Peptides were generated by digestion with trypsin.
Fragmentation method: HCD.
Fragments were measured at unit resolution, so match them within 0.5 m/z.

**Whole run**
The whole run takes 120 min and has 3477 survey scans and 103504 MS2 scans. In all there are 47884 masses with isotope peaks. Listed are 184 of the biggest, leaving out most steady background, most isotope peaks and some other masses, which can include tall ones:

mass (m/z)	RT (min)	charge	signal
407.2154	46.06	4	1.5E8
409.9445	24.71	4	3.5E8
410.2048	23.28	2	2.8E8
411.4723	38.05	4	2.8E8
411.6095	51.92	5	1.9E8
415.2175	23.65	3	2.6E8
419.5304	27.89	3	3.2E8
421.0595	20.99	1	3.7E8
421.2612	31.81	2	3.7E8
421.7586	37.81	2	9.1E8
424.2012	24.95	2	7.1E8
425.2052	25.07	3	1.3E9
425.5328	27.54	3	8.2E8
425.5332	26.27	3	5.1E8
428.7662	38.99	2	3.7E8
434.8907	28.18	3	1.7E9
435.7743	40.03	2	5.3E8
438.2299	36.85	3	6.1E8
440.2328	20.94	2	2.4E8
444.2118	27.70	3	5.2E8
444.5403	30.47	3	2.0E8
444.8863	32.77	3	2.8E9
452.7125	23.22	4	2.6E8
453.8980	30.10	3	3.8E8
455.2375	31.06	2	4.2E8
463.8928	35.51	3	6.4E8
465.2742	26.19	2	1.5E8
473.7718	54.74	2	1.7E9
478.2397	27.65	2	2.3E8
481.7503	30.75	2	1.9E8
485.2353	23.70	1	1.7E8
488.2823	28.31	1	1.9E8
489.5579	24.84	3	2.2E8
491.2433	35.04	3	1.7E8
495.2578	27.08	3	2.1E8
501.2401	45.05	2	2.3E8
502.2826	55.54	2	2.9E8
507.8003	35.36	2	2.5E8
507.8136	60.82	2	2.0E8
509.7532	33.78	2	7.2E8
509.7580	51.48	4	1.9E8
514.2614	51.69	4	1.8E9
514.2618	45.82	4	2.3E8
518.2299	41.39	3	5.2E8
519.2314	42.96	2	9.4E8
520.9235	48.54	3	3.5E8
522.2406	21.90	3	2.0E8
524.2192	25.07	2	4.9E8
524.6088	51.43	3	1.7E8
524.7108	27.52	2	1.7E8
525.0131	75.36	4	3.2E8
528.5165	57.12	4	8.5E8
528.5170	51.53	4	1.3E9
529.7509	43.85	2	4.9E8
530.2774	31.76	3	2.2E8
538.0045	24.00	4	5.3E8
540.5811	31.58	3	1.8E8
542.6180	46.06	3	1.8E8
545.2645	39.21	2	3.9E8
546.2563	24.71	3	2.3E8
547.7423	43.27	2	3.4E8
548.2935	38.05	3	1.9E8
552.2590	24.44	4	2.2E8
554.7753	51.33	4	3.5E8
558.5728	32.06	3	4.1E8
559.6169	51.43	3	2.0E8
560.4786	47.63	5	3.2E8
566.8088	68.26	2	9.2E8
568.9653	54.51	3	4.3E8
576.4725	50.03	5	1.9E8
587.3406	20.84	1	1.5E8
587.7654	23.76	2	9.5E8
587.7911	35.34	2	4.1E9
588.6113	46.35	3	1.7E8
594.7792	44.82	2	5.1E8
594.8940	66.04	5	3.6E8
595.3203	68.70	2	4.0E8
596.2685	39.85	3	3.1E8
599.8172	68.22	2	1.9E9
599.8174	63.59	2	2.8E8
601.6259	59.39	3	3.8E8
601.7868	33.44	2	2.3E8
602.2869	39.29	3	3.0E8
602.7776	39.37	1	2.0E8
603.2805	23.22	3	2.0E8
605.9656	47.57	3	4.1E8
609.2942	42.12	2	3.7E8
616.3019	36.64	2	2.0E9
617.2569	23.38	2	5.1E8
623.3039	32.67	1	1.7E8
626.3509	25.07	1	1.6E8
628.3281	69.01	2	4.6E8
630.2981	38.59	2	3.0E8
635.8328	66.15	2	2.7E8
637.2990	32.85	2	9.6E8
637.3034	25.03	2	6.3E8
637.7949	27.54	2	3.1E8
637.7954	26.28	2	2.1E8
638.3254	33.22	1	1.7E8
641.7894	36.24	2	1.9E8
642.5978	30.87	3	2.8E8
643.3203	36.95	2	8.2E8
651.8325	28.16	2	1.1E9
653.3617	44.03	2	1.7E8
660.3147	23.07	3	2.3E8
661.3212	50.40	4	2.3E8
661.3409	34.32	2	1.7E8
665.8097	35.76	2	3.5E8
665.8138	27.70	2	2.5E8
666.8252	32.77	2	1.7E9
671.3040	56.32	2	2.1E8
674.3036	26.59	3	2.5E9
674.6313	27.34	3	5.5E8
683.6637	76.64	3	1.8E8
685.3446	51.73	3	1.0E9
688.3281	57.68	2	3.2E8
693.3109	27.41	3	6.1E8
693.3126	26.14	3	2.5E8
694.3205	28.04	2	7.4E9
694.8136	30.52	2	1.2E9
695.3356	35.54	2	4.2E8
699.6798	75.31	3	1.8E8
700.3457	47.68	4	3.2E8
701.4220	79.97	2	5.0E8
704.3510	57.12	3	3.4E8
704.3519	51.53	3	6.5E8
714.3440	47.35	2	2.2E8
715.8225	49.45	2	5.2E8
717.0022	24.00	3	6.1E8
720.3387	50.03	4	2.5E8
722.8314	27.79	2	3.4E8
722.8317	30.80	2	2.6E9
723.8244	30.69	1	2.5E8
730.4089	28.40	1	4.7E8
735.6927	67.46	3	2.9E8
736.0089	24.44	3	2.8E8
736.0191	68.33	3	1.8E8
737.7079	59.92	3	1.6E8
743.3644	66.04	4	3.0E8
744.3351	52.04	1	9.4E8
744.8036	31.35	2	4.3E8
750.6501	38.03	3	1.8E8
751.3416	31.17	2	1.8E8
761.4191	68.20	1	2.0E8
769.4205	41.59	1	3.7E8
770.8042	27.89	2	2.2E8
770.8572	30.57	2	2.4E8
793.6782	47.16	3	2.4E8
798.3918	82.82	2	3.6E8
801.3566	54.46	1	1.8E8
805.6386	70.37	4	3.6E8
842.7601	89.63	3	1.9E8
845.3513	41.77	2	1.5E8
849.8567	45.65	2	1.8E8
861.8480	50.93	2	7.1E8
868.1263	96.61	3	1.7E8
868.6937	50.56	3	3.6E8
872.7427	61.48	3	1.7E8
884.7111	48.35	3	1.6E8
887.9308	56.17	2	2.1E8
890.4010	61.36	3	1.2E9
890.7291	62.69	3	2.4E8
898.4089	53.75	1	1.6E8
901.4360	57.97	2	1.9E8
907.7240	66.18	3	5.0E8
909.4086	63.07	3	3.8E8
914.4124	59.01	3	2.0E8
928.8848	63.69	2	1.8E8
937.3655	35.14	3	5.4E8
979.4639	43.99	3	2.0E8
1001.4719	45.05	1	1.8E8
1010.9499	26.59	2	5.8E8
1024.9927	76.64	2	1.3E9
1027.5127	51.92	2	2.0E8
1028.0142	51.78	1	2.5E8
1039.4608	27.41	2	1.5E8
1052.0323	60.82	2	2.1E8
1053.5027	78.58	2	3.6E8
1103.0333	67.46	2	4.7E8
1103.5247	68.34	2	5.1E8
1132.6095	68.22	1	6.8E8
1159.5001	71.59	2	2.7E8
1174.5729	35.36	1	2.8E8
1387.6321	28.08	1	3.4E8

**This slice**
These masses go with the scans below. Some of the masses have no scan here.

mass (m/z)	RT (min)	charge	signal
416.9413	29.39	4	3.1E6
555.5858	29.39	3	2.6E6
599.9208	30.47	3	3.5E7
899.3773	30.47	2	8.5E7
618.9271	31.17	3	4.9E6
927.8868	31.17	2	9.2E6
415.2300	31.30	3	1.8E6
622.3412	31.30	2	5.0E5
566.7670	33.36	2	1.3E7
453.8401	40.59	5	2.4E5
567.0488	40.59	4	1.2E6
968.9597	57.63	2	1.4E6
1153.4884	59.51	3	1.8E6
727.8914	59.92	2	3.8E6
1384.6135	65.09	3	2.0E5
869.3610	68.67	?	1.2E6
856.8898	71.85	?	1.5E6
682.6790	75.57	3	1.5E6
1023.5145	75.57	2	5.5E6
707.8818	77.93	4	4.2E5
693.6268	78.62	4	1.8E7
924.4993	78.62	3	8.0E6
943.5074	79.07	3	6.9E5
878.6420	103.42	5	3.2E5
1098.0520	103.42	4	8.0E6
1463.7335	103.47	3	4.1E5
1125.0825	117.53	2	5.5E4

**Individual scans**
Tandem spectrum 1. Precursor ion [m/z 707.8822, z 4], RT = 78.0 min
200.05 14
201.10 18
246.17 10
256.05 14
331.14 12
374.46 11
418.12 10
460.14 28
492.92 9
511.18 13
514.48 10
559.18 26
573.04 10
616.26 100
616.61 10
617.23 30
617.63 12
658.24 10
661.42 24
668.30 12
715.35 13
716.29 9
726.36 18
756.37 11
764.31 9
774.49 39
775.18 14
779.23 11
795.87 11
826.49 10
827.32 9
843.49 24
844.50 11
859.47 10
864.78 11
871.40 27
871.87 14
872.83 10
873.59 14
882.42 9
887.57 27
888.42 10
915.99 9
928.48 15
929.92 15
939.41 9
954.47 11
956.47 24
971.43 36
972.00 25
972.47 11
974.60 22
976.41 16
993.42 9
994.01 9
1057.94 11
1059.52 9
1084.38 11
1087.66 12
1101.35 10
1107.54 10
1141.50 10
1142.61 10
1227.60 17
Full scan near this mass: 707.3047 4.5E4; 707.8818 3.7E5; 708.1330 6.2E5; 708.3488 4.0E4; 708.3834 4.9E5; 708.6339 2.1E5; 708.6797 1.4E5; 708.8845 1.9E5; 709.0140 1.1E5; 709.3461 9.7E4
Annotated peaks:
331.14  y3 +VGR
460.14  y4 +E
559.18  y5 +V
616.26  y6 +G
715.35  y7 +V
843.49  y8 +Q
1141.50  y11 +GIQ
668.30  y12^2 +H[+57.0215]
871.40  y15^2 +YNE
514.48  b5
661.42  b6 +F
774.49  b7 +L
887.57  b8 +L
974.60  b9 +S
1087.66  b10 +I
994.01  b17^2
1057.94  b18^2 +Q
826.49  y8-NH3
756.37  b7-H2O
971.43  y9 or y17^2
888.42  b8 iso1
Proposed peptide: KGIQSFLLSIYNEH[+57.0215]GIQQVGVEVGR (prob. 70%)

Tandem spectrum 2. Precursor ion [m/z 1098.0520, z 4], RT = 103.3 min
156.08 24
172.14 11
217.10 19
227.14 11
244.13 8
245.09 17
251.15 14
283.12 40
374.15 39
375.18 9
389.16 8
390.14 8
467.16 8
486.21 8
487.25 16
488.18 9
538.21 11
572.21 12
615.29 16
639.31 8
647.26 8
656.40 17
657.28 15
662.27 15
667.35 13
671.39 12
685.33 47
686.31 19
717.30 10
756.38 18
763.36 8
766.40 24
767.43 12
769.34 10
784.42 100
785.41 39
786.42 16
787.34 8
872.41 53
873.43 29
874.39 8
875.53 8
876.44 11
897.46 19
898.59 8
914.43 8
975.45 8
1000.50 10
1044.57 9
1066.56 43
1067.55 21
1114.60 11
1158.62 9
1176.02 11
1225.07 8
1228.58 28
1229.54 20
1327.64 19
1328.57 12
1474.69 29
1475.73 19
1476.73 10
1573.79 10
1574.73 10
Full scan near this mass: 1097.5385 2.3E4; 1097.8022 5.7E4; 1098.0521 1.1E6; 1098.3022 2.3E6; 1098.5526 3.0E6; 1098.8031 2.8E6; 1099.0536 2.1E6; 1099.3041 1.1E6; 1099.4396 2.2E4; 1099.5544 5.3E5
Annotated peaks:
156.08  y1 +H
227.14  y2 +A
374.15  y3 +F
662.27  y5 +C[+57.0215]Q
872.41  y7 +PI
1000.50  y8 +K
1114.60  y9 +N
1228.58  y10 +N
1327.64  y11 +V
1474.69  y12 +F
1573.79  y13 +V
1176.02  y19^2
1225.07  y20^2 +V
251.15  b2 +LH
467.16  b4 +TD
538.21  b5 +A
685.33  b6 +F
784.42  b7 +V
1066.56  b10 +PGQ
914.43  b16^2
667.35  b6-H2O
766.40  b7-H2O
756.38  a7
375.18  y3 iso1
686.31  b6 iso1
767.43  b7-H2O iso1
785.41  b7 iso1
873.43  y7 iso1
1067.55  b10 iso1
1229.54  y10 iso1
1328.57  y11 iso1
1574.73  y13 iso1
Proposed peptide: LHTDAFVPGQPFELQFLVLENEYQVFVNNKPIC[+57.0215]QFAH (prob. 99%)

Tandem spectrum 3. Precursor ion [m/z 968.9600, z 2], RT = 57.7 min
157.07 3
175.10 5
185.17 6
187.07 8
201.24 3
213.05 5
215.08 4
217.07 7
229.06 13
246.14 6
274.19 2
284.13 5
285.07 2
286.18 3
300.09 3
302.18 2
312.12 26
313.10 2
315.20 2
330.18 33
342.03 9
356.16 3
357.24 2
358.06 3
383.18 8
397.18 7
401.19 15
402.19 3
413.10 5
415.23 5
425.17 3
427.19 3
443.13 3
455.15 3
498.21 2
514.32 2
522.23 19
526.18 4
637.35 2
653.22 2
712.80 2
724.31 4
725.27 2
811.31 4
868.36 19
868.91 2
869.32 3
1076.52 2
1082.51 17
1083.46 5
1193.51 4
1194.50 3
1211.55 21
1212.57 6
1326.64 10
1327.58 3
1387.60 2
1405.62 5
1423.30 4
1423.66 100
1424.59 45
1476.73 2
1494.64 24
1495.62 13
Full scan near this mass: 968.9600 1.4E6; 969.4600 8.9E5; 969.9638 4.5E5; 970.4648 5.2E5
Annotated peaks:
175.10  y1 +R
246.14  y2 +A
522.23  y4 +FE
637.35  y5 +D
724.31  y6 +S
811.31  y7 +S
868.36  y8 +G
1082.51  y10 +IT
1211.55  y11 +E
1326.64  y12 +D
1423.66  y13 +P
1494.64  y14 +A
229.06  b2 +ID
330.18  b3 +T
443.13  b4 +I
514.32  b5 +A
157.07  y1-H2O
1193.51  y11-H2O
1405.62  y13-H2O
1476.73  y14-H2O
312.12  b3-H2O
425.17  b4-H2O
201.24  a2
302.18  a3
415.23  a4
1387.60  a14
725.27  y6 iso1
1083.46  y10 iso1
1212.57  y11 iso1
1327.58  y12 iso1
1424.59  y13 iso1
1495.62  y14 iso1
Proposed peptide: IDTIAPDEITGSSDFEAR (prob. 99%)

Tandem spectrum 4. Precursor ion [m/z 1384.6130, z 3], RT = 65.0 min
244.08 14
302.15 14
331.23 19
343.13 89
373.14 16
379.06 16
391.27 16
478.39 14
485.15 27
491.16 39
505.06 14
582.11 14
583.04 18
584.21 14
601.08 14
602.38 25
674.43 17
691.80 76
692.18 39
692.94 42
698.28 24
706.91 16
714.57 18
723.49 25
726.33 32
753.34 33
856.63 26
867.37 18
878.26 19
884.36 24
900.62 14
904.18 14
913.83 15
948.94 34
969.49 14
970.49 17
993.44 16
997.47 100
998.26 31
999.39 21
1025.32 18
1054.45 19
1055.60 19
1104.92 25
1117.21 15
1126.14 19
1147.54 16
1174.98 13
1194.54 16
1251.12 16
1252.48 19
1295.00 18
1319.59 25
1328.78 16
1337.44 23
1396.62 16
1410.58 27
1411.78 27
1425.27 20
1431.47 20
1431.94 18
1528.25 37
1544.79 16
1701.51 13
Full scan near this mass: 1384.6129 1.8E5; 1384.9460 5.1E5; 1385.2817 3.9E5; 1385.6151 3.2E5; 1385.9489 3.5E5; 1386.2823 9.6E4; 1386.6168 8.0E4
Annotated peaks:
491.16  y4
867.37  y7 +TFQ
1431.47  y12
1544.79  y13 +I
343.13  b3 +RAD
726.33  b7
884.36  b9 +TG
997.47  b10 +I
698.28  a7
969.49  a10
Proposed peptide: RADPSAQTGIC[+57.0215]M[+57.0215]AVEGDNC[+57.0215]VFDGVIYQSGETFQPSC[+57.0215]K (prob. 20%) or RADPSAQTGIC[+57.0215]MAVE[+57.0215]GDNC[+57.0215]VFDGVIYQSGETFQPSC[+57.0215]K (prob. 5%) or RADPSAQTGIC[+57.0215]MAVEGDNC[+57.0215]VFD[+57.0215]GVIYQSGETFQPSC[+57.0215]K (prob. 5%)
Localization is not certain.

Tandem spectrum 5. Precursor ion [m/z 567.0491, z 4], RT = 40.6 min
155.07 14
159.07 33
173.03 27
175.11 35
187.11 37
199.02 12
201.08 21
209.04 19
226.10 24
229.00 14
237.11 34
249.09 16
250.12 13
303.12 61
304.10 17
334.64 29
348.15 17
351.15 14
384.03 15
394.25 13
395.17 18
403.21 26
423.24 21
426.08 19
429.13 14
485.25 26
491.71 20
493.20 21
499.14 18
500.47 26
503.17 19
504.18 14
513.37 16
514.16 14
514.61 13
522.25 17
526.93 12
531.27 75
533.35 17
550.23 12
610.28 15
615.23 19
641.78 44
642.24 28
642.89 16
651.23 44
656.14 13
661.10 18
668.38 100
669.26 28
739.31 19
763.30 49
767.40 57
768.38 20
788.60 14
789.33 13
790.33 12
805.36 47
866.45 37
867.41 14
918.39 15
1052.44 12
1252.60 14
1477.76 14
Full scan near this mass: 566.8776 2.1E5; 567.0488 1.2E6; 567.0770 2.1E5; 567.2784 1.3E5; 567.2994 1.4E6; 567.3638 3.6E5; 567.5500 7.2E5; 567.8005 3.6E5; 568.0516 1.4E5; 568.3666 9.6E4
Annotated peaks:
175.11  y1 +R
403.21  y3 +VE
531.27  y4 +Q
668.38  y5 +H
334.64  y5^2
767.40  y6 +V
866.45  y7 +V
1052.44  y9 +SV
526.93  y9^2
1252.60  y11 +EA
1477.76  y13 +PQ
739.31  y13^2
615.23  y16^3 +VEH
187.11  b2 +VS
423.24  b4 +VH
522.25  b5 +V
500.47  b14^3
641.78  b12-H2O^2
159.07  a2
395.17  b7^2 or a4
651.23  b12^2 or b6
669.26  y5 iso1
768.38  y6 iso1
Proposed peptide: VSVHVEHPQEASVVVHQVER (prob. 99%)

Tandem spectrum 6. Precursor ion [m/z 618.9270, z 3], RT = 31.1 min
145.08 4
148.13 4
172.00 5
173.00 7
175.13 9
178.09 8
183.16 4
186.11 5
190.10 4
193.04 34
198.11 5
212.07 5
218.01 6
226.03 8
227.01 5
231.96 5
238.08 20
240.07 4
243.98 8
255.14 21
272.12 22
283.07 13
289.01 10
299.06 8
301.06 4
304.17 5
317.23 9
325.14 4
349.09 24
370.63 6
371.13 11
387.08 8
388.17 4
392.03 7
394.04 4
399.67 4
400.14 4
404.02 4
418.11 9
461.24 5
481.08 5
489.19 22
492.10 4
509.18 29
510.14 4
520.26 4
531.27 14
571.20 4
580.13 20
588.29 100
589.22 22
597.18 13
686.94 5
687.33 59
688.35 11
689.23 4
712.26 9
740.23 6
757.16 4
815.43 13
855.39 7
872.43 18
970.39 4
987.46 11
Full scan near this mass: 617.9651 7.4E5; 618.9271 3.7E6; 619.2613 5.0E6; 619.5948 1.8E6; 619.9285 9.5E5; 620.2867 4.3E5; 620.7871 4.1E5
Annotated peaks:
175.13  y1 +R
272.12  y2 +P
371.13  y3 +V
186.11  y3^2
531.27  y4 +C[+57.0215]
588.29  y5 +G
687.33  y6 +V
815.43  y7 +Q
872.43  y8 +G
987.46  y9 +D
349.09  b2 +[+57.0215]-YQ
509.18  b3 +C[+57.0215]
580.13  b4 +A
740.23  b5 +C[+57.0215]
855.39  y8-NH3
970.39  y9-NH3
193.04  a1
712.26  a5
255.14  y2-NH3 or b3^2
510.14  b3 iso1
589.22  y5 iso1
688.35  y6 iso1
Proposed peptide: [+57.0215]-YQC[+57.0215]AC[+57.0215]QDGQVGC[+57.0215]VPR (prob. 75%)

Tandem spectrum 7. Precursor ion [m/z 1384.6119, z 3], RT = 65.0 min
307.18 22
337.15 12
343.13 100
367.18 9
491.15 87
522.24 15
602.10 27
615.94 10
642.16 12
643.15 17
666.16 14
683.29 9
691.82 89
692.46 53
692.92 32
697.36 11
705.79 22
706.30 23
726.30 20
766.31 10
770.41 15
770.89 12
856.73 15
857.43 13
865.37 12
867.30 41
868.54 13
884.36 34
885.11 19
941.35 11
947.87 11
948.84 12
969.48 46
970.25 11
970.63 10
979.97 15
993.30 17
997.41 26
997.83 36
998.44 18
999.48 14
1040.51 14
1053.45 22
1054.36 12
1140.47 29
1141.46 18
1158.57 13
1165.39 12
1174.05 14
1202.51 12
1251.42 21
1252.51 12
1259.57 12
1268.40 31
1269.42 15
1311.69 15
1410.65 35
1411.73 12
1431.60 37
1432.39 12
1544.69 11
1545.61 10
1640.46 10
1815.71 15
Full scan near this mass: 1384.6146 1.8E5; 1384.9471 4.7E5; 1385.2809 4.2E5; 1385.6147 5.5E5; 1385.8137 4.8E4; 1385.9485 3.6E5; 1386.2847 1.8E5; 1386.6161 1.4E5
Annotated peaks:
307.18  y2 +C[+57.0215]K
491.15  y4 +PS
766.31  y6 +FQ
867.30  y7 +T
1053.45  y9 +GE
1140.47  y10 +S
1268.40  y11 +Q
1431.60  y12 +Y
1544.69  y13 +I
1815.71  y16 +DGV
343.13  b3 +RAD
726.30  b7
884.36  b9 +TG
997.41  b10 +I
1251.42  y11-NH3
969.48  a10
1054.36  y9 iso1
1141.46  y10 iso1
1252.51  y11-NH3 iso1
1269.42  y11 iso1
1545.61  y13 iso1
Proposed peptide: RADPSAQTGIC[+57.0215]M[+57.0215]AVEGDNC[+57.0215]VFDGVIYQSGETFQPSC[+57.0215]K (prob. 25%) or RADPSAQTGIC[+57.0215]MAVE[+57.0215]GDNC[+57.0215]VFDGVIYQSGETFQPSC[+57.0215]K (prob. 5%) or RADPSAQTGIC[+57.0215]MAVEGD[+57.0215]NC[+57.0215]VFDGVIYQSGETFQPSC[+57.0215]K (prob. 5%)
Localization is not certain.

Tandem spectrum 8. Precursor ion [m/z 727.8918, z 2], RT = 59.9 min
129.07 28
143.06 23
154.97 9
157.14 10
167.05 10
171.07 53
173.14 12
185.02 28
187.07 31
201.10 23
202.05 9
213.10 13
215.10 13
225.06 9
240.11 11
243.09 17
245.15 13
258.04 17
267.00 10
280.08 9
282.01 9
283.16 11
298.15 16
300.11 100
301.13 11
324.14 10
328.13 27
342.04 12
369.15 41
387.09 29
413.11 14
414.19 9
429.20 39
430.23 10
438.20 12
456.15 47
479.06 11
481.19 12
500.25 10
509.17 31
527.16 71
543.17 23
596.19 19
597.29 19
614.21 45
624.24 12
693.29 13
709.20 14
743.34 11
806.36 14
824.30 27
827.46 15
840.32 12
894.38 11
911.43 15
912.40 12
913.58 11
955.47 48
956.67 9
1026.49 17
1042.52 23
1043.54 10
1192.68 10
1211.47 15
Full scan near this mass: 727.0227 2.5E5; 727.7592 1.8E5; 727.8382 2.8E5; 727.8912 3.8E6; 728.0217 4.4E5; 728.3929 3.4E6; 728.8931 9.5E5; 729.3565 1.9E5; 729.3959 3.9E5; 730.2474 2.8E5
Annotated peaks:
245.15  y2 +IL
429.20  y4 +PS
743.34  y7 +DKA
955.47  y9 +PD
1042.52  y10 +S
171.07  b2 +IG
300.11  b3 +E
413.11  b4 +L
597.29  b6 +SP
827.46  b8 +DD
1026.49  b10 +KA
282.01  b3-H2O
143.06  a2
500.25  b5 or y5
430.23  y4 iso1
956.67  y9 iso1
1043.54  y10 iso1
Proposed peptide: IGELSPDDKAPSIL (prob. 99%)

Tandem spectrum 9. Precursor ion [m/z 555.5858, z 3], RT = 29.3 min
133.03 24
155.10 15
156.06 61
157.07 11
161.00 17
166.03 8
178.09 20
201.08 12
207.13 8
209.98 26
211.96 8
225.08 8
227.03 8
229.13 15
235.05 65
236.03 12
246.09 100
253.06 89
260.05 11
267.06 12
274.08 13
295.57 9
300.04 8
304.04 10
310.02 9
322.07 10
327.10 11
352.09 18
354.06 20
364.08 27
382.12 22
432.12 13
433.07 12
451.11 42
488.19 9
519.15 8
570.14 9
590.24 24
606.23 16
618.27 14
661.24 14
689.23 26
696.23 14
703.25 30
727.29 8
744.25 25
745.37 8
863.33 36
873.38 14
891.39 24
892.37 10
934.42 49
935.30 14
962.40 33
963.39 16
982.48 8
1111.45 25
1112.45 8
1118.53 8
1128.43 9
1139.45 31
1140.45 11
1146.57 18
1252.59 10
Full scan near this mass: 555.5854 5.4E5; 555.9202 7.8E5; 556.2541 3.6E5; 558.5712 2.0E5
Annotated peaks:
156.06  y1 +H
253.06  y2 +P
382.12  y3 +E
519.15  y4 +H
260.05  y4^2
606.23  y5 +S
703.25  y6 +P
352.09  y6^2
327.10  y9^3 +GFA
696.23  y12^2 +C[+57.0215]RP
274.08  b2 +C[+57.0215]I
590.24  b4 +C[+57.0215]R
295.57  b4^2
744.25  b6 +PG
891.39  b7 +F
962.40  b8 +A
1146.57  b10 +PS
235.05  y2-H2O
727.29  b6-NH3
873.38  b7-H2O
1128.43  b10-H2O
133.03  a1
246.09  a2
745.37  b6 iso1
892.37  b7 iso1
963.39  b8 iso1
Proposed peptide: C[+57.0215]IC[+57.0215]RPGFAPSHEPH (prob. 99%)

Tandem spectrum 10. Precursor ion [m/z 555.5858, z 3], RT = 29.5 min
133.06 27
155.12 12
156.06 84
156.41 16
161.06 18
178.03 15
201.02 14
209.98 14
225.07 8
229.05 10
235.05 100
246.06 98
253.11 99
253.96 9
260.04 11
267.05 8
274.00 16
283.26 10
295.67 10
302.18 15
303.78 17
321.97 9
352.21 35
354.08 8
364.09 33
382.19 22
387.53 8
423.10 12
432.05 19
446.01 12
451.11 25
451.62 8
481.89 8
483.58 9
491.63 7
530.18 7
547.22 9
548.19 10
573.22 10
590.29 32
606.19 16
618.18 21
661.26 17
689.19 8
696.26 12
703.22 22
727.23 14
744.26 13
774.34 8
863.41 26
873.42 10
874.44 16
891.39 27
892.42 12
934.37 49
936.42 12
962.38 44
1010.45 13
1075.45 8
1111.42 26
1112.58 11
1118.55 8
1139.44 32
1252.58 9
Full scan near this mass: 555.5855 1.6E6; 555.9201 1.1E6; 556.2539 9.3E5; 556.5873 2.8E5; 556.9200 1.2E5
Same precursor as scan 9 and at about the same time. Shared peaks include scan 9's b8, y1, y2, y3, y5, y6, y6^2 and y12^2.
Annotated peaks:
156.06  y1 +H
253.11  y2 +P
382.19  y3 +E
606.19  y5 +SH
303.78  y5^2
703.22  y6 +P
352.21  y6^2
774.34  y7 +A
387.53  y7^2
1075.45  y10 +PGF
696.26  y12^2 +C[+57.0215]R
274.00  b2 +C[+57.0215]I
590.29  b4 +C[+57.0215]R
295.67  b4^2
744.26  b6 +PG
891.39  b7 +F
962.38  b8 +A
481.89  b8^2
530.18  b9^2 +P
235.05  y2-H2O
573.22  b4-NH3
873.42  b7-H2O
133.06  a1
246.06  a2
1118.55  a10
892.42  b7 iso1
Proposed peptide: C[+57.0215]IC[+57.0215]RPGFAPSHEPH (prob. 99%)

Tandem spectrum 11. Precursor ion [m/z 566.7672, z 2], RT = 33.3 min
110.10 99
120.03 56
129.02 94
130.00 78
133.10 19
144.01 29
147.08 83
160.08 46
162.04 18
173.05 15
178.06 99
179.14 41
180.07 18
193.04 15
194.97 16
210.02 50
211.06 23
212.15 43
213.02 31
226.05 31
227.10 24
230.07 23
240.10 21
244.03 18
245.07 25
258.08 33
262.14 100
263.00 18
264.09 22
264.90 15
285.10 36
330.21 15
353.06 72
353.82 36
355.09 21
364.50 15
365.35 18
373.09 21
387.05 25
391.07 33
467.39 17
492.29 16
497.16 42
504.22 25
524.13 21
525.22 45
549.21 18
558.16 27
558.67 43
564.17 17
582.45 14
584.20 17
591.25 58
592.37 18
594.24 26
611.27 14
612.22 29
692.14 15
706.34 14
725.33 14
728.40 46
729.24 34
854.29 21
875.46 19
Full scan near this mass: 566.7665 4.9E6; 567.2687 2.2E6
Annotated peaks:
147.08  y1 +K
262.14  y2 +D
391.07  y3 +E
504.22  y4 +L
591.25  y5 +S
728.40  y6 +H
875.46  y7 +F
258.08  b2 +QE
129.02  y1-H2O
245.07  y2-NH3
240.10  b2-H2O
387.05  b3-H2O
524.13  b4-H2O
611.27  b5-H2O
612.22  b5-NH3
725.33  b6-NH3
854.29  b7-NH3
230.07  a2
110.10  immonium H
120.03  immonium F
592.37  y5 iso1
Proposed peptide: QEFHSLEDK (prob. 99%)

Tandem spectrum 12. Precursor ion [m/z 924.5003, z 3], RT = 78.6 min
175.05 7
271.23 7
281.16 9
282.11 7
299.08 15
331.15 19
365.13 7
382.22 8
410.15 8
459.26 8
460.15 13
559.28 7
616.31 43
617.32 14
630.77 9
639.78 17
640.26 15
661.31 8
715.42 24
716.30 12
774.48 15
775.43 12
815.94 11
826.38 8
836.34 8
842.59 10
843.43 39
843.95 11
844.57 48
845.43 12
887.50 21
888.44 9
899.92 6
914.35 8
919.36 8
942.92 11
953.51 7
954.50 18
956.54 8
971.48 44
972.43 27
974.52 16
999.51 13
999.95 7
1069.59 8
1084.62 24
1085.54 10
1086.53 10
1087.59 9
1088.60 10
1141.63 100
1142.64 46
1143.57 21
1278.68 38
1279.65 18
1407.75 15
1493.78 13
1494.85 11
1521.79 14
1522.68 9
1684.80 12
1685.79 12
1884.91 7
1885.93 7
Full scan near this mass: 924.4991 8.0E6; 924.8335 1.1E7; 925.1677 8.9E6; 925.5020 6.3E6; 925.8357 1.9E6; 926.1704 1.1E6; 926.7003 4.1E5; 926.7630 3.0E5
Annotated peaks:
175.05  y1 +R
331.15  y3 +VG
460.15  y4 +E
559.28  y5 +V
616.31  y6 +G
715.42  y7 +V
843.43  y8 +Q
971.48  y9 +Q
1084.62  y10 +I
1141.63  y11 +G
1278.68  y12 +H
639.78  y12^2
1407.75  y13 +E
1521.79  y14 +N
1684.80  y15 +Y
899.92  y16^2 +I
1884.91  y17 +S
942.92  y17^2
999.51  y18^2 +L
299.08  b3 +KGI
661.31  b6 +QSF
774.48  b7 +L
887.50  b8 +L
974.52  b9 +S
1493.78  b13
815.94  b14^2 +H
844.57  b15^2 +G
826.38  y8-NH3
953.51  y9-H2O
954.50  y9-NH3
630.77  y12-H2O^2
281.16  b3-H2O
410.15  b4-NH3
271.23  a3
1069.59  b10-H2O or b19-H2O^2
617.32  y6 iso1
716.30  y7 iso1
888.44  b8 iso1
972.43  y9 iso1
1085.54  y10 iso1
1142.64  y11 iso1
1279.65  y12 iso1
1494.85  b13 iso1
1522.68  y14 iso1
1685.79  y15 iso1
1885.93  y17 iso1
Proposed peptide: KGIQSFLLSIYNEHGIQQVGVEVGR (prob. 99%)

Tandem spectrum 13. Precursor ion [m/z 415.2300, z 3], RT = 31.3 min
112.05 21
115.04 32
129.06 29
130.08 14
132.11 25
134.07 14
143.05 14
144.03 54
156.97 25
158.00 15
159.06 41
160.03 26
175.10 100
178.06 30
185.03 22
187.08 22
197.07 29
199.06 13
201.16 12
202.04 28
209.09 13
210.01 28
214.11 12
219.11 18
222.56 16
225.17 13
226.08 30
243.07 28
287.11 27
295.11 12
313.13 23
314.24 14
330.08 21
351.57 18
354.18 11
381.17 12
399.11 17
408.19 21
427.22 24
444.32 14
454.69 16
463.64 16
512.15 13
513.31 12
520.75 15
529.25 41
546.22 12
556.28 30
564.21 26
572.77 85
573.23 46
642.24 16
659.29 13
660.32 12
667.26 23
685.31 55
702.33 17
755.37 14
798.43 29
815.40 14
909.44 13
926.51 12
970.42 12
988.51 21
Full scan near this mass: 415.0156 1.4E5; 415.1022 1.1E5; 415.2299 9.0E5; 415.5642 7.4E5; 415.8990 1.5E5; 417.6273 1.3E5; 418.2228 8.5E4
Annotated peaks:
175.10  y1 +R
444.32  y3 +LR
573.23  y4 +E
702.33  y5 +E
815.40  y6 +L
408.19  y6^2
529.25  y8^2 +NQ
572.77  y9^2 +S
187.08  b2 +VS
313.13  y2-H2O
556.28  y4-NH3
159.06  a2
Proposed peptide: VSNQLEELRR (prob. 99%)

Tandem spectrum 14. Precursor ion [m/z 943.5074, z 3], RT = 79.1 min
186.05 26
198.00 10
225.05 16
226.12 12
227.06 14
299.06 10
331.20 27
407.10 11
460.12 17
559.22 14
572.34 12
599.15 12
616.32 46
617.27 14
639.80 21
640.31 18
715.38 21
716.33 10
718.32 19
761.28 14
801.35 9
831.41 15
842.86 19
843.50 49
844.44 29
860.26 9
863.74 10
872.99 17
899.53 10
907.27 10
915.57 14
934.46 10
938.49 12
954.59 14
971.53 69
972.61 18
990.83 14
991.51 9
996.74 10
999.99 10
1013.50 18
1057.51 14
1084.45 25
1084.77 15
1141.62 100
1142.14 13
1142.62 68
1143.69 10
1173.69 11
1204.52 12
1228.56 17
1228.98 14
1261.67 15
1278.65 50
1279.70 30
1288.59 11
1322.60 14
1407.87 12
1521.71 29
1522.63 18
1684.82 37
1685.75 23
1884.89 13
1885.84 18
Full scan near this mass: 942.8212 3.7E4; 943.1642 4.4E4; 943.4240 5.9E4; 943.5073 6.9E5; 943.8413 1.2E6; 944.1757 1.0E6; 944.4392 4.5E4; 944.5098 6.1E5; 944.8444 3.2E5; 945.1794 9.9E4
Compared with scan 12, this peptide measures about 57.02 Da heavier. The peaks in common include that scan's y11, y12, y12^2, y14, y15, y16^2, y17 and y18^2. Moved by the same mass, divided by the ion's charge: scan 12's b6 to 718.32, b7 to 831.41, b15^2 to 872.99.
Annotated peaks:
331.20  y3 +VGR
460.12  y4 +E
559.22  y5 +V
616.32  y6 +G
715.38  y7 +V
843.50  y8 +Q
971.53  y9 +Q
1084.45  y10 +I
1141.62  y11 +G
1278.65  y12 +H
639.80  y12^2
1521.71  y14 +NE
761.28  y14^2
1684.82  y15 +Y
842.86  y15^2
899.53  y16^2 +I
1884.89  y17 +S
999.99  y18^2 +L
1322.60  y24^2
186.05  b1 +[+57.0215]-K
718.32  b6
831.41  b7 +L
872.99  b15^2
1057.51  b18^2 +IQQ
1261.67  y12-NH3
225.05  b2-H2O
1013.50  b9-H2O
934.46  y17-NH3^2 or y17-H2O^2
617.27  y6 iso1
716.33  y7 iso1
972.61  y9 iso1
1279.70  y12 iso1
1522.63  y14 iso1
1685.75  y15 iso1
1885.84  y17 iso1
Proposed peptide: [+57.0215]-KGIQSFLLSIYNEHGIQQVGVEVGR (prob. 65%) or K[+57.0215]GIQSFLLSIYNEHGIQQVGVEVGR (prob. 10%)
Localization is not certain.

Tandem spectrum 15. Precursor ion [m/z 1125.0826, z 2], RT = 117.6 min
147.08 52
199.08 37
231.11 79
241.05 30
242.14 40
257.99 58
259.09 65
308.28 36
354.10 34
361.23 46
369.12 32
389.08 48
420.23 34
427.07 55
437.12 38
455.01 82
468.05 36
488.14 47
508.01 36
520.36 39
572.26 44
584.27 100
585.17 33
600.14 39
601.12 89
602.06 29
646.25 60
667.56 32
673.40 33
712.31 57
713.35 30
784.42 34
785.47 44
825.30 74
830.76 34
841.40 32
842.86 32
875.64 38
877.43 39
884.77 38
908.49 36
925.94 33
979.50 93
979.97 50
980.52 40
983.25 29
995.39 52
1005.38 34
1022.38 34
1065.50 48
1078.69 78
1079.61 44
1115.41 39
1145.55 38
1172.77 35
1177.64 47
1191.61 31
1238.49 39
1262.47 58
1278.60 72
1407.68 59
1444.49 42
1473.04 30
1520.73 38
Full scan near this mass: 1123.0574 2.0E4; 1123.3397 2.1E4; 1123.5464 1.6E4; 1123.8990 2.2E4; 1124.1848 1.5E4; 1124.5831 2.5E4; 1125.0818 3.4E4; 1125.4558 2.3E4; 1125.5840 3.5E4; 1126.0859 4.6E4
Annotated peaks:
147.08  y1 +K
389.08  y3 +LE
646.25  y6 +SGL
908.49  y8 +DF
979.50  y9 +A
1078.69  y10 +V
1177.64  y11 +V
1278.60  y12 +T
1407.68  y13 +E
1520.73  y14 +L
242.14  b2 +QI
601.12  b5 +TEE
712.31  b6-NH3
825.30  b7-NH3 or y15^2
602.06  b5 iso1
713.35  b6-NH3 iso1
1079.61  y10 iso1
Proposed peptide: QITEEQLETVVADFSGLLEK (prob. 99%)

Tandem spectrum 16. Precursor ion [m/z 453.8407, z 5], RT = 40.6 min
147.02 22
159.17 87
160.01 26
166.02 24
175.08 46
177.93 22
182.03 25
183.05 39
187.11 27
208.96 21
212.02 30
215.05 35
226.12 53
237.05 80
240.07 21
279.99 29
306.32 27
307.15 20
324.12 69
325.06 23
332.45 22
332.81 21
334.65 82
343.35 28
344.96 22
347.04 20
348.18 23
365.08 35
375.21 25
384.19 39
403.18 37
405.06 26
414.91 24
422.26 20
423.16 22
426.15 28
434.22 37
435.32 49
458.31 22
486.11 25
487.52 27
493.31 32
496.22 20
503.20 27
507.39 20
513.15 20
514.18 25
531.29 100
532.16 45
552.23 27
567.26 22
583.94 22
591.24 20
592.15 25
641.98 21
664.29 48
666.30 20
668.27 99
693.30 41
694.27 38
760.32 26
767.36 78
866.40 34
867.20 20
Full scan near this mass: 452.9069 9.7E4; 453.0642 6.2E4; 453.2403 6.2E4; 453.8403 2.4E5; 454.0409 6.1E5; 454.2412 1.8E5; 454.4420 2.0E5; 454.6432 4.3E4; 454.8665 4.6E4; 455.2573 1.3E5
The same neutral mass as scan 5, at another charge and at about the same time. Recurring here: scan 5's b4, y1, y3, y4, y5, y5^2, y6 and y7.
Annotated peaks:
175.08  y1 +R
403.18  y3 +VE
531.29  y4 +Q
668.27  y5 +H
334.65  y5^2
767.36  y6 +V
384.19  y6^2
866.40  y7 +V
493.31  y13^3
187.11  b2 +VS
423.16  b4 +VH
212.02  b4^2
507.39  b9^2
514.18  y4-NH3
159.17  a2
760.32  a7
532.16  y4 iso1
Proposed peptide: VSVHVEHPQEASVVVHQVER (prob. 99%)

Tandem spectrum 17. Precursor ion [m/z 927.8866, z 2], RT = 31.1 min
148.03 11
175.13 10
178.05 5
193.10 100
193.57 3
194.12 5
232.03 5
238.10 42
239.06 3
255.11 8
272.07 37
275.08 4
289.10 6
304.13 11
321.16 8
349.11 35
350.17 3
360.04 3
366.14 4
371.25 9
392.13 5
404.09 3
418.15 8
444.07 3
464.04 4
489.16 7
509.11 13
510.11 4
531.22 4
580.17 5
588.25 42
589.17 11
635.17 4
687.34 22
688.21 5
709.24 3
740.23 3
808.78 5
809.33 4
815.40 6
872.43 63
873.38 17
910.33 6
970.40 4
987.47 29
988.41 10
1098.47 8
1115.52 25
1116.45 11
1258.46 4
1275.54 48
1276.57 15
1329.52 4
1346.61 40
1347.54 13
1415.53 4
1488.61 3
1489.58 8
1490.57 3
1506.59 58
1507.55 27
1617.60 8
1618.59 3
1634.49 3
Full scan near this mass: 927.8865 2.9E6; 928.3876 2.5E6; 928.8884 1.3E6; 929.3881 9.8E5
Annotated peaks:
175.13  y1 +R
272.07  y2 +P
371.25  y3 +V
531.22  y4 +C[+57.0215]
588.25  y5 +G
687.34  y6 +V
815.40  y7 +Q
872.43  y8 +G
987.47  y9 +D
1115.52  y10 +Q
1275.54  y11 +C[+57.0215]
1346.61  y12 +A
1506.59  y13 +C[+57.0215]
349.11  b2 +[+57.0215]-YQ
509.11  b3 +C[+57.0215]
580.17  b4 +A
740.23  b5 +C[+57.0215]
255.11  y2-NH3
970.40  y9-NH3
1098.47  y10-NH3
1258.46  y11-NH3
1329.52  y12-NH3
1488.61  y13-H2O
1489.58  y13-NH3
1617.60  y14-NH3
808.78  y14-H2O^2
193.10  a1
321.16  a2
350.17  b2 iso1
510.11  b3 iso1
589.17  y5 iso1
688.21  y6 iso1
873.38  y8 iso1
988.41  y9 iso1
1116.45  y10 iso1
1276.57  y11 iso1
1347.54  y12 iso1
1490.57  y13-NH3 iso1
1507.55  y13 iso1
1618.59  y14-NH3 iso1
Proposed peptide: [+57.0215]-YQC[+57.0215]AC[+57.0215]QDGQVGC[+57.0215]VPR (prob. 85%)

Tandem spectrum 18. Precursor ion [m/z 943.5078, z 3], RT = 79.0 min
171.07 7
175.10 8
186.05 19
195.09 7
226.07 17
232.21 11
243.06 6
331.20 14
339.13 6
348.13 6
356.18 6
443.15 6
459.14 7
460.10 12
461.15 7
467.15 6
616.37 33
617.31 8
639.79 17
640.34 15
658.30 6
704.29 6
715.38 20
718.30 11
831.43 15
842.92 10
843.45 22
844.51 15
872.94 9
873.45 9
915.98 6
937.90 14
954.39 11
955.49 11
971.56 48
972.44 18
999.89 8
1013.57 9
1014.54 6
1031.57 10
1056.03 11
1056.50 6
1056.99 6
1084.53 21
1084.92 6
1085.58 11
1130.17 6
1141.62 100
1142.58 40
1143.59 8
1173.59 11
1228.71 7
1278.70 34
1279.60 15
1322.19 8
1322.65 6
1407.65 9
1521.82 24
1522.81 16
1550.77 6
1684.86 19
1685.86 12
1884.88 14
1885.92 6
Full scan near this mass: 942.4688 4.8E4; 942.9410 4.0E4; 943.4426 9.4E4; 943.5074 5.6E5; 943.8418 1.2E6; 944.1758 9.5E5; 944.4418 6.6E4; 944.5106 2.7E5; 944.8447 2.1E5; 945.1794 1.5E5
Compared with scan 12, the neutral mass is about 57.02 Da heavier. The peaks in common include that scan's y11, y12, y12^2, y13, y14, y15, y17 and y18^2. Moved by the same mass: scan 12's b3 to 356.18, b6 to 718.30, b7 to 831.43, b9 to 1031.57, b13 to 1550.77.
Annotated peaks:
175.10  y1 +R
232.21  y2 +G
331.20  y3 +V
460.10  y4 +E
616.37  y6 +GV
715.38  y7 +V
843.45  y8 +Q
971.56  y9 +Q
1084.53  y10 +I
1141.62  y11 +G
1278.70  y12 +H
639.79  y12^2
1407.65  y13 +E
1521.82  y14 +N
1684.86  y15 +Y
842.92  y15^2
1884.88  y17 +SI
999.89  y18^2 +L
1056.03  y19^2 +L
1173.59  y21^2 +SF
1322.19  y24^2 +GIQ
186.05  b1 +[+57.0215]-K
243.06  b2 +G
356.18  b3 +I
718.30  b6 +QSF
831.43  b7 +L
1031.57  b9 +LS
1550.77  b13
873.45  b15^2 +HG
443.15  y4-NH3
954.39  y9-NH3
226.07  b2-NH3
339.13  b3-NH3
467.15  b4-NH3
1013.57  b9-H2O
617.31  y6 iso1
972.44  y9 iso1
1142.58  y11 iso1
1279.60  y12 iso1
1522.81  y14 iso1
1685.86  y15 iso1
1885.92  y17 iso1
Proposed peptide: [+57.0215]-KGIQSFLLSIYNEHGIQQVGVEVGR (prob. 70%)

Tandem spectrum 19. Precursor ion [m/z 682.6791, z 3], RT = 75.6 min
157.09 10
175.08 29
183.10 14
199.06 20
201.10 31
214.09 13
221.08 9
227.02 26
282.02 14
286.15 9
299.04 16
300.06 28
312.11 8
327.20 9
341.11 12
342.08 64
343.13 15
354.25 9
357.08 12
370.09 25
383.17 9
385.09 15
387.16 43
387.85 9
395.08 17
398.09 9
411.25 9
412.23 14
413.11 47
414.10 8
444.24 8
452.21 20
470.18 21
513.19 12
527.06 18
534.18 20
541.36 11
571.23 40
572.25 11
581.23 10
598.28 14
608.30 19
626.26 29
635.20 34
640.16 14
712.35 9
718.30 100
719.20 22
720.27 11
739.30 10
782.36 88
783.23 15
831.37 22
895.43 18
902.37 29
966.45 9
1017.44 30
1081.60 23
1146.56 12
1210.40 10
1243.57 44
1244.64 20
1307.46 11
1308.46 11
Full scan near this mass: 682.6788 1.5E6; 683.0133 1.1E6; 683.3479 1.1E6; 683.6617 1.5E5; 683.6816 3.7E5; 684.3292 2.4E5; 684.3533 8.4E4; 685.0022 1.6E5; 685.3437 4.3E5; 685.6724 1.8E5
Annotated peaks:
175.08  y1 +R
387.16  y3 +PD
534.18  y4 +M[+15.9949]
635.20  y5 +T
782.36  y6 +F
895.43  y7 +I
966.45  y8 +A
1210.40  y10 +ED
1307.46  y11 +P
300.06  b3 +EVA
413.11  b4 +L
470.18  b5 +G
626.26  b7 +VG
157.09  y1-H2O
370.09  y3-NH3
282.02  b3-H2O
395.08  b4-H2O
452.21  b5-H2O
608.30  b7-H2O
201.10  a2
598.28  a7
739.30  y13^2 or b8
414.10  b4 iso1
783.23  y6 iso1
Proposed peptide: EVALGVGIPEDAIFTM[+15.9949]PDR (prob. 98%)

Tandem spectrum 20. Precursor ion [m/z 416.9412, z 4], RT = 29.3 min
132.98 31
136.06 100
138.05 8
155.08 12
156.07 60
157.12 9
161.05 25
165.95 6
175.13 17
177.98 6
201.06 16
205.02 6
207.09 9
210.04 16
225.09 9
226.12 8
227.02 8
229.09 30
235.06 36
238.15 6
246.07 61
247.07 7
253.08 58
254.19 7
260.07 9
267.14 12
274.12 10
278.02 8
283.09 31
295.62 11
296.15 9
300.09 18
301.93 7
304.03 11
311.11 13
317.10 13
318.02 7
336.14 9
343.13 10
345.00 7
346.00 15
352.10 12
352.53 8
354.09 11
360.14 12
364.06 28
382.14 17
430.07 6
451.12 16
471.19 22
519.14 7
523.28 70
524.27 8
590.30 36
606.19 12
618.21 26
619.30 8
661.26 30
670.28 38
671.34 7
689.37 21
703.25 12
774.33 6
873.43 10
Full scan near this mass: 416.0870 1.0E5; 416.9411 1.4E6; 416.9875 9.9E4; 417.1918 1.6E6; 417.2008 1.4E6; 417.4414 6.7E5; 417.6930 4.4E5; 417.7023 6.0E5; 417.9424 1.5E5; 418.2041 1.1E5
The same neutral mass as scan 9, at another charge and at about the same time. Recurring here: scan 9's y1, y2, y3, y4, y4^2, y5, y6 and y6^2.
Annotated peaks:
156.07  y1 +H
253.08  y2 +P
382.14  y3 +E
519.14  y4 +H
260.07  y4^2
606.19  y5 +S
703.25  y6 +P
352.10  y6^2
774.33  y7 +A
274.12  b2 +C[+57.0215]I
590.30  b4 +C[+57.0215]R
295.62  b4^2
138.05  y1-H2O
235.06  y2-H2O
670.28  b5-NH3
132.98  a1
246.07  a2
671.34  b5-NH3 iso1
Proposed peptide: C[+57.0215]IC[+57.0215]RPGFAPSHEPH (prob. 99%)

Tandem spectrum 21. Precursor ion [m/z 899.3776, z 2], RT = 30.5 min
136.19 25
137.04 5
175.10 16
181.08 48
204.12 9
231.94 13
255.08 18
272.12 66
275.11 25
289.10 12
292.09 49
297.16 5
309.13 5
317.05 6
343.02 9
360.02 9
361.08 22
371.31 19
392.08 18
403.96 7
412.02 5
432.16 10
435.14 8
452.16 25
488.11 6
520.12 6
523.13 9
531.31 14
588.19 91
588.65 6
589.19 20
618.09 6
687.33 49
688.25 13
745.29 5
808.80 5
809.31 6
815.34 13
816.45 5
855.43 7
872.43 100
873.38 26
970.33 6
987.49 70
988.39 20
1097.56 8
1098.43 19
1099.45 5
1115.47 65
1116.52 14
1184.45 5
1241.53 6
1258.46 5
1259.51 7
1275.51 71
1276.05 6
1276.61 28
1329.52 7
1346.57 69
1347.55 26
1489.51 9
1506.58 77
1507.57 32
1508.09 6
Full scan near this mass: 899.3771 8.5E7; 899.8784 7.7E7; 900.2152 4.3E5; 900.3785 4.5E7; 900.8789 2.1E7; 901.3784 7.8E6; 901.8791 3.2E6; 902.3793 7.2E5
Compared with scan 17, this peptide measures about 57.02 Da lighter. Shared peaks include scan 17's y6, y7, y8, y9, y10, y11, y12 and y13. Shifted by that mass: scan 17's b2 to 292.09, b3 to 452.16, b4 to 523.13.
Annotated peaks:
175.10  y1 +R
272.12  y2 +P
371.31  y3 +V
531.31  y4 +C[+57.0215]
588.19  y5 +G
687.33  y6 +V
815.34  y7 +Q
872.43  y8 +G
987.49  y9 +D
1115.47  y10 +Q
1275.51  y11 +C[+57.0215]
1346.57  y12 +A
1506.58  y13 +C[+57.0215]
292.09  b2 +YQ
452.16  b3 +C[+57.0215]
523.13  b4 +A
255.08  y2-NH3
855.43  y8-NH3
970.33  y9-NH3
1097.56  y10-H2O
1098.43  y10-NH3
1258.46  y11-NH3
1329.52  y12-NH3
1489.51  y13-NH3
808.80  y14-H2O^2
275.11  b2-NH3
435.14  b3-NH3
688.25  y6 iso1
816.45  y7 iso1
873.38  y8 iso1
988.39  y9 iso1
1099.45  y10-NH3 iso1
1116.52  y10 iso1
1347.55  y12 iso1
1507.57  y13 iso1
Proposed peptide: YQC[+57.0215]AC[+57.0215]QDGQVGC[+57.0215]VPR (prob. 99%)

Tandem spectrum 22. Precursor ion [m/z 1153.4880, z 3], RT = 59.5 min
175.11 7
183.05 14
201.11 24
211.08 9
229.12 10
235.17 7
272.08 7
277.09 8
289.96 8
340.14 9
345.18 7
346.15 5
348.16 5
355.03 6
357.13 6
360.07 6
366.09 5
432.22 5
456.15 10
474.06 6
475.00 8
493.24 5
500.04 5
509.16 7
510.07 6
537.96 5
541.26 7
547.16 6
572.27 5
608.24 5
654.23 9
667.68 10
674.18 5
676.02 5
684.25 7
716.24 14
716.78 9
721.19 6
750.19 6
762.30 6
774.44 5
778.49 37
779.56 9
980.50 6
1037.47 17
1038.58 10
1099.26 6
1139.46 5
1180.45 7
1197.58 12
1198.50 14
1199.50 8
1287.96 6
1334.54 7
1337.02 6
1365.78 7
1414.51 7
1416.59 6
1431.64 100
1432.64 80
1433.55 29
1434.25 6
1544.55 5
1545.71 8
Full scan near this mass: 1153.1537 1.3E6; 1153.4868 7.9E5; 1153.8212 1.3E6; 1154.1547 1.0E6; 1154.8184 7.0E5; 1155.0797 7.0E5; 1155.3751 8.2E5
Annotated peaks:
175.11  y1 +R
509.16  y4 +YGN
608.24  y5 +V
778.49  y7 +GI
980.50  y9 +SD
1037.47  y10 +G
1197.58  y11 +C[+57.0215]
1334.54  y12 +H
667.68  y12^2
1431.64  y13 +P
716.24  y13^2
229.12  b2 +EV
272.08  y2-NH3
1180.45  y11-NH3
211.08  b2-H2O
340.14  b3-H2O
201.11  a2
779.56  y7 iso1
1038.58  y10 iso1
1432.64  y13 iso1
Proposed peptide: EVEC[+57.0215]TTYSEIC[+57.0215]TM[+15.9949]EYIPHC[+57.0215]GSDGIVYGNR selected as M+2 (prob. 98%)

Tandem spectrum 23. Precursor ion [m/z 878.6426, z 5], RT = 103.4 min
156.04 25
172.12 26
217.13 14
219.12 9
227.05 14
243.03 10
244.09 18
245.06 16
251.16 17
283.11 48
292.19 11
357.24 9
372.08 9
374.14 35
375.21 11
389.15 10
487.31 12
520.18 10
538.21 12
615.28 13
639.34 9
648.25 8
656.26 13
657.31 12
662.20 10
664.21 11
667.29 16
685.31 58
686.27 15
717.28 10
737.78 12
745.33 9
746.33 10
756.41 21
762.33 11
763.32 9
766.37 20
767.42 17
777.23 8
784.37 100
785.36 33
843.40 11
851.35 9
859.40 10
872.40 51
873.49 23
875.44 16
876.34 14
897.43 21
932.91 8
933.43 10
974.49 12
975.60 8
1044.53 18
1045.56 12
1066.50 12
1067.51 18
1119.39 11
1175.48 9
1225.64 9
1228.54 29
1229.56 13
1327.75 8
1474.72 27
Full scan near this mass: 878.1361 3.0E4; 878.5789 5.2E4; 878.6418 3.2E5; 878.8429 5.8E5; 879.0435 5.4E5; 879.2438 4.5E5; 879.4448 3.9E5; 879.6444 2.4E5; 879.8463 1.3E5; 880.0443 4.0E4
Same neutral mass as scan 2, in a different charge state and at about the same time. Shared peaks include scan 2's y1, y2, y3, y5, y7, y10, y11 and y12.
Annotated peaks:
156.04  y1 +H
227.05  y2 +A
374.14  y3 +F
662.20  y5 +C[+57.0215]Q
872.40  y7 +PI
1228.54  y10 +NNK
1327.75  y11 +V
1474.72  y12 +F
932.91  y15^2 +YQV
746.33  y18^3 +ENE
1175.48  y19^2 +L
251.16  b2 +LH
538.21  b5 +TDA
685.31  b6 +F
784.37  b7 +V
1066.50  b10 +PGQ
520.18  b5-H2O
667.29  b6-H2O
766.37  b7-H2O
756.41  a7
375.21  y3 iso1
686.27  b6 iso1
785.36  b7 iso1
873.49  y7 iso1
1229.56  y10 iso1
Proposed peptide: LHTDAFVPGQPFELQFLVLENEYQVFVNNKPIC[+57.0215]QFAH (prob. 99%)

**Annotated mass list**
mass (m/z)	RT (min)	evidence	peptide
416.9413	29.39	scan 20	C[+57.0215]IC[+57.0215]RPGFAPSHEPH
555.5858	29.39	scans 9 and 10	C[+57.0215]IC[+57.0215]RPGFAPSHEPH
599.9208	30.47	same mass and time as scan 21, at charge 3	YQC[+57.0215]AC[+57.0215]QDGQVGC[+57.0215]VPR
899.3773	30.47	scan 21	YQC[+57.0215]AC[+57.0215]QDGQVGC[+57.0215]VPR
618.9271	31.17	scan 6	[+57.0215]-YQC[+57.0215]AC[+57.0215]QDGQVGC[+57.0215]VPR (uncertain)
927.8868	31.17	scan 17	[+57.0215]-YQC[+57.0215]AC[+57.0215]QDGQVGC[+57.0215]VPR
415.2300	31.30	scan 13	VSNQLEELRR
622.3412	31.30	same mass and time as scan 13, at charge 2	VSNQLEELRR
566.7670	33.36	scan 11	QEFHSLEDK
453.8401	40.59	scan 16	VSVHVEHPQEASVVVHQVER
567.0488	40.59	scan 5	VSVHVEHPQEASVVVHQVER
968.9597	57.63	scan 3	IDTIAPDEITGSSDFEAR
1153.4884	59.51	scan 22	EVEC[+57.0215]TTYSEIC[+57.0215]TM[+15.9949]EYIPHC[+57.0215]GSDGIVYGNR selected as M+2
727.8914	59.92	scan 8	IGELSPDDKAPSIL
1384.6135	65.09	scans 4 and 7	RADPSAQTGIC[+57.0215]M[+57.0215]AVEGDNC[+57.0215]VFDGVIYQSGETFQPSC[+57.0215]K (only a guess)
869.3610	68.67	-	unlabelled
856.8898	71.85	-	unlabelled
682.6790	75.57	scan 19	EVALGVGIPEDAIFTM[+15.9949]PDR
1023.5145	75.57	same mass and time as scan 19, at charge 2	EVALGVGIPEDAIFTM[+15.9949]PDR
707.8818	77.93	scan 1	KGIQSFLLSIYNEH[+57.0215]GIQQVGVEVGR (uncertain)
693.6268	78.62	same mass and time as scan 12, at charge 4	KGIQSFLLSIYNEHGIQQVGVEVGR
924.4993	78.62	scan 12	KGIQSFLLSIYNEHGIQQVGVEVGR
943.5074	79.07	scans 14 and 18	[+57.0215]-KGIQSFLLSIYNEHGIQQVGVEVGR (uncertain)
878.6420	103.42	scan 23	LHTDAFVPGQPFELQFLVLENEYQVFVNNKPIC[+57.0215]QFAH
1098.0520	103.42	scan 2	LHTDAFVPGQPFELQFLVLENEYQVFVNNKPIC[+57.0215]QFAH
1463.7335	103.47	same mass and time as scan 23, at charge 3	LHTDAFVPGQPFELQFLVLENEYQVFVNNKPIC[+57.0215]QFAH
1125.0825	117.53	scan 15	QITEEQLETVVADFSGLLEK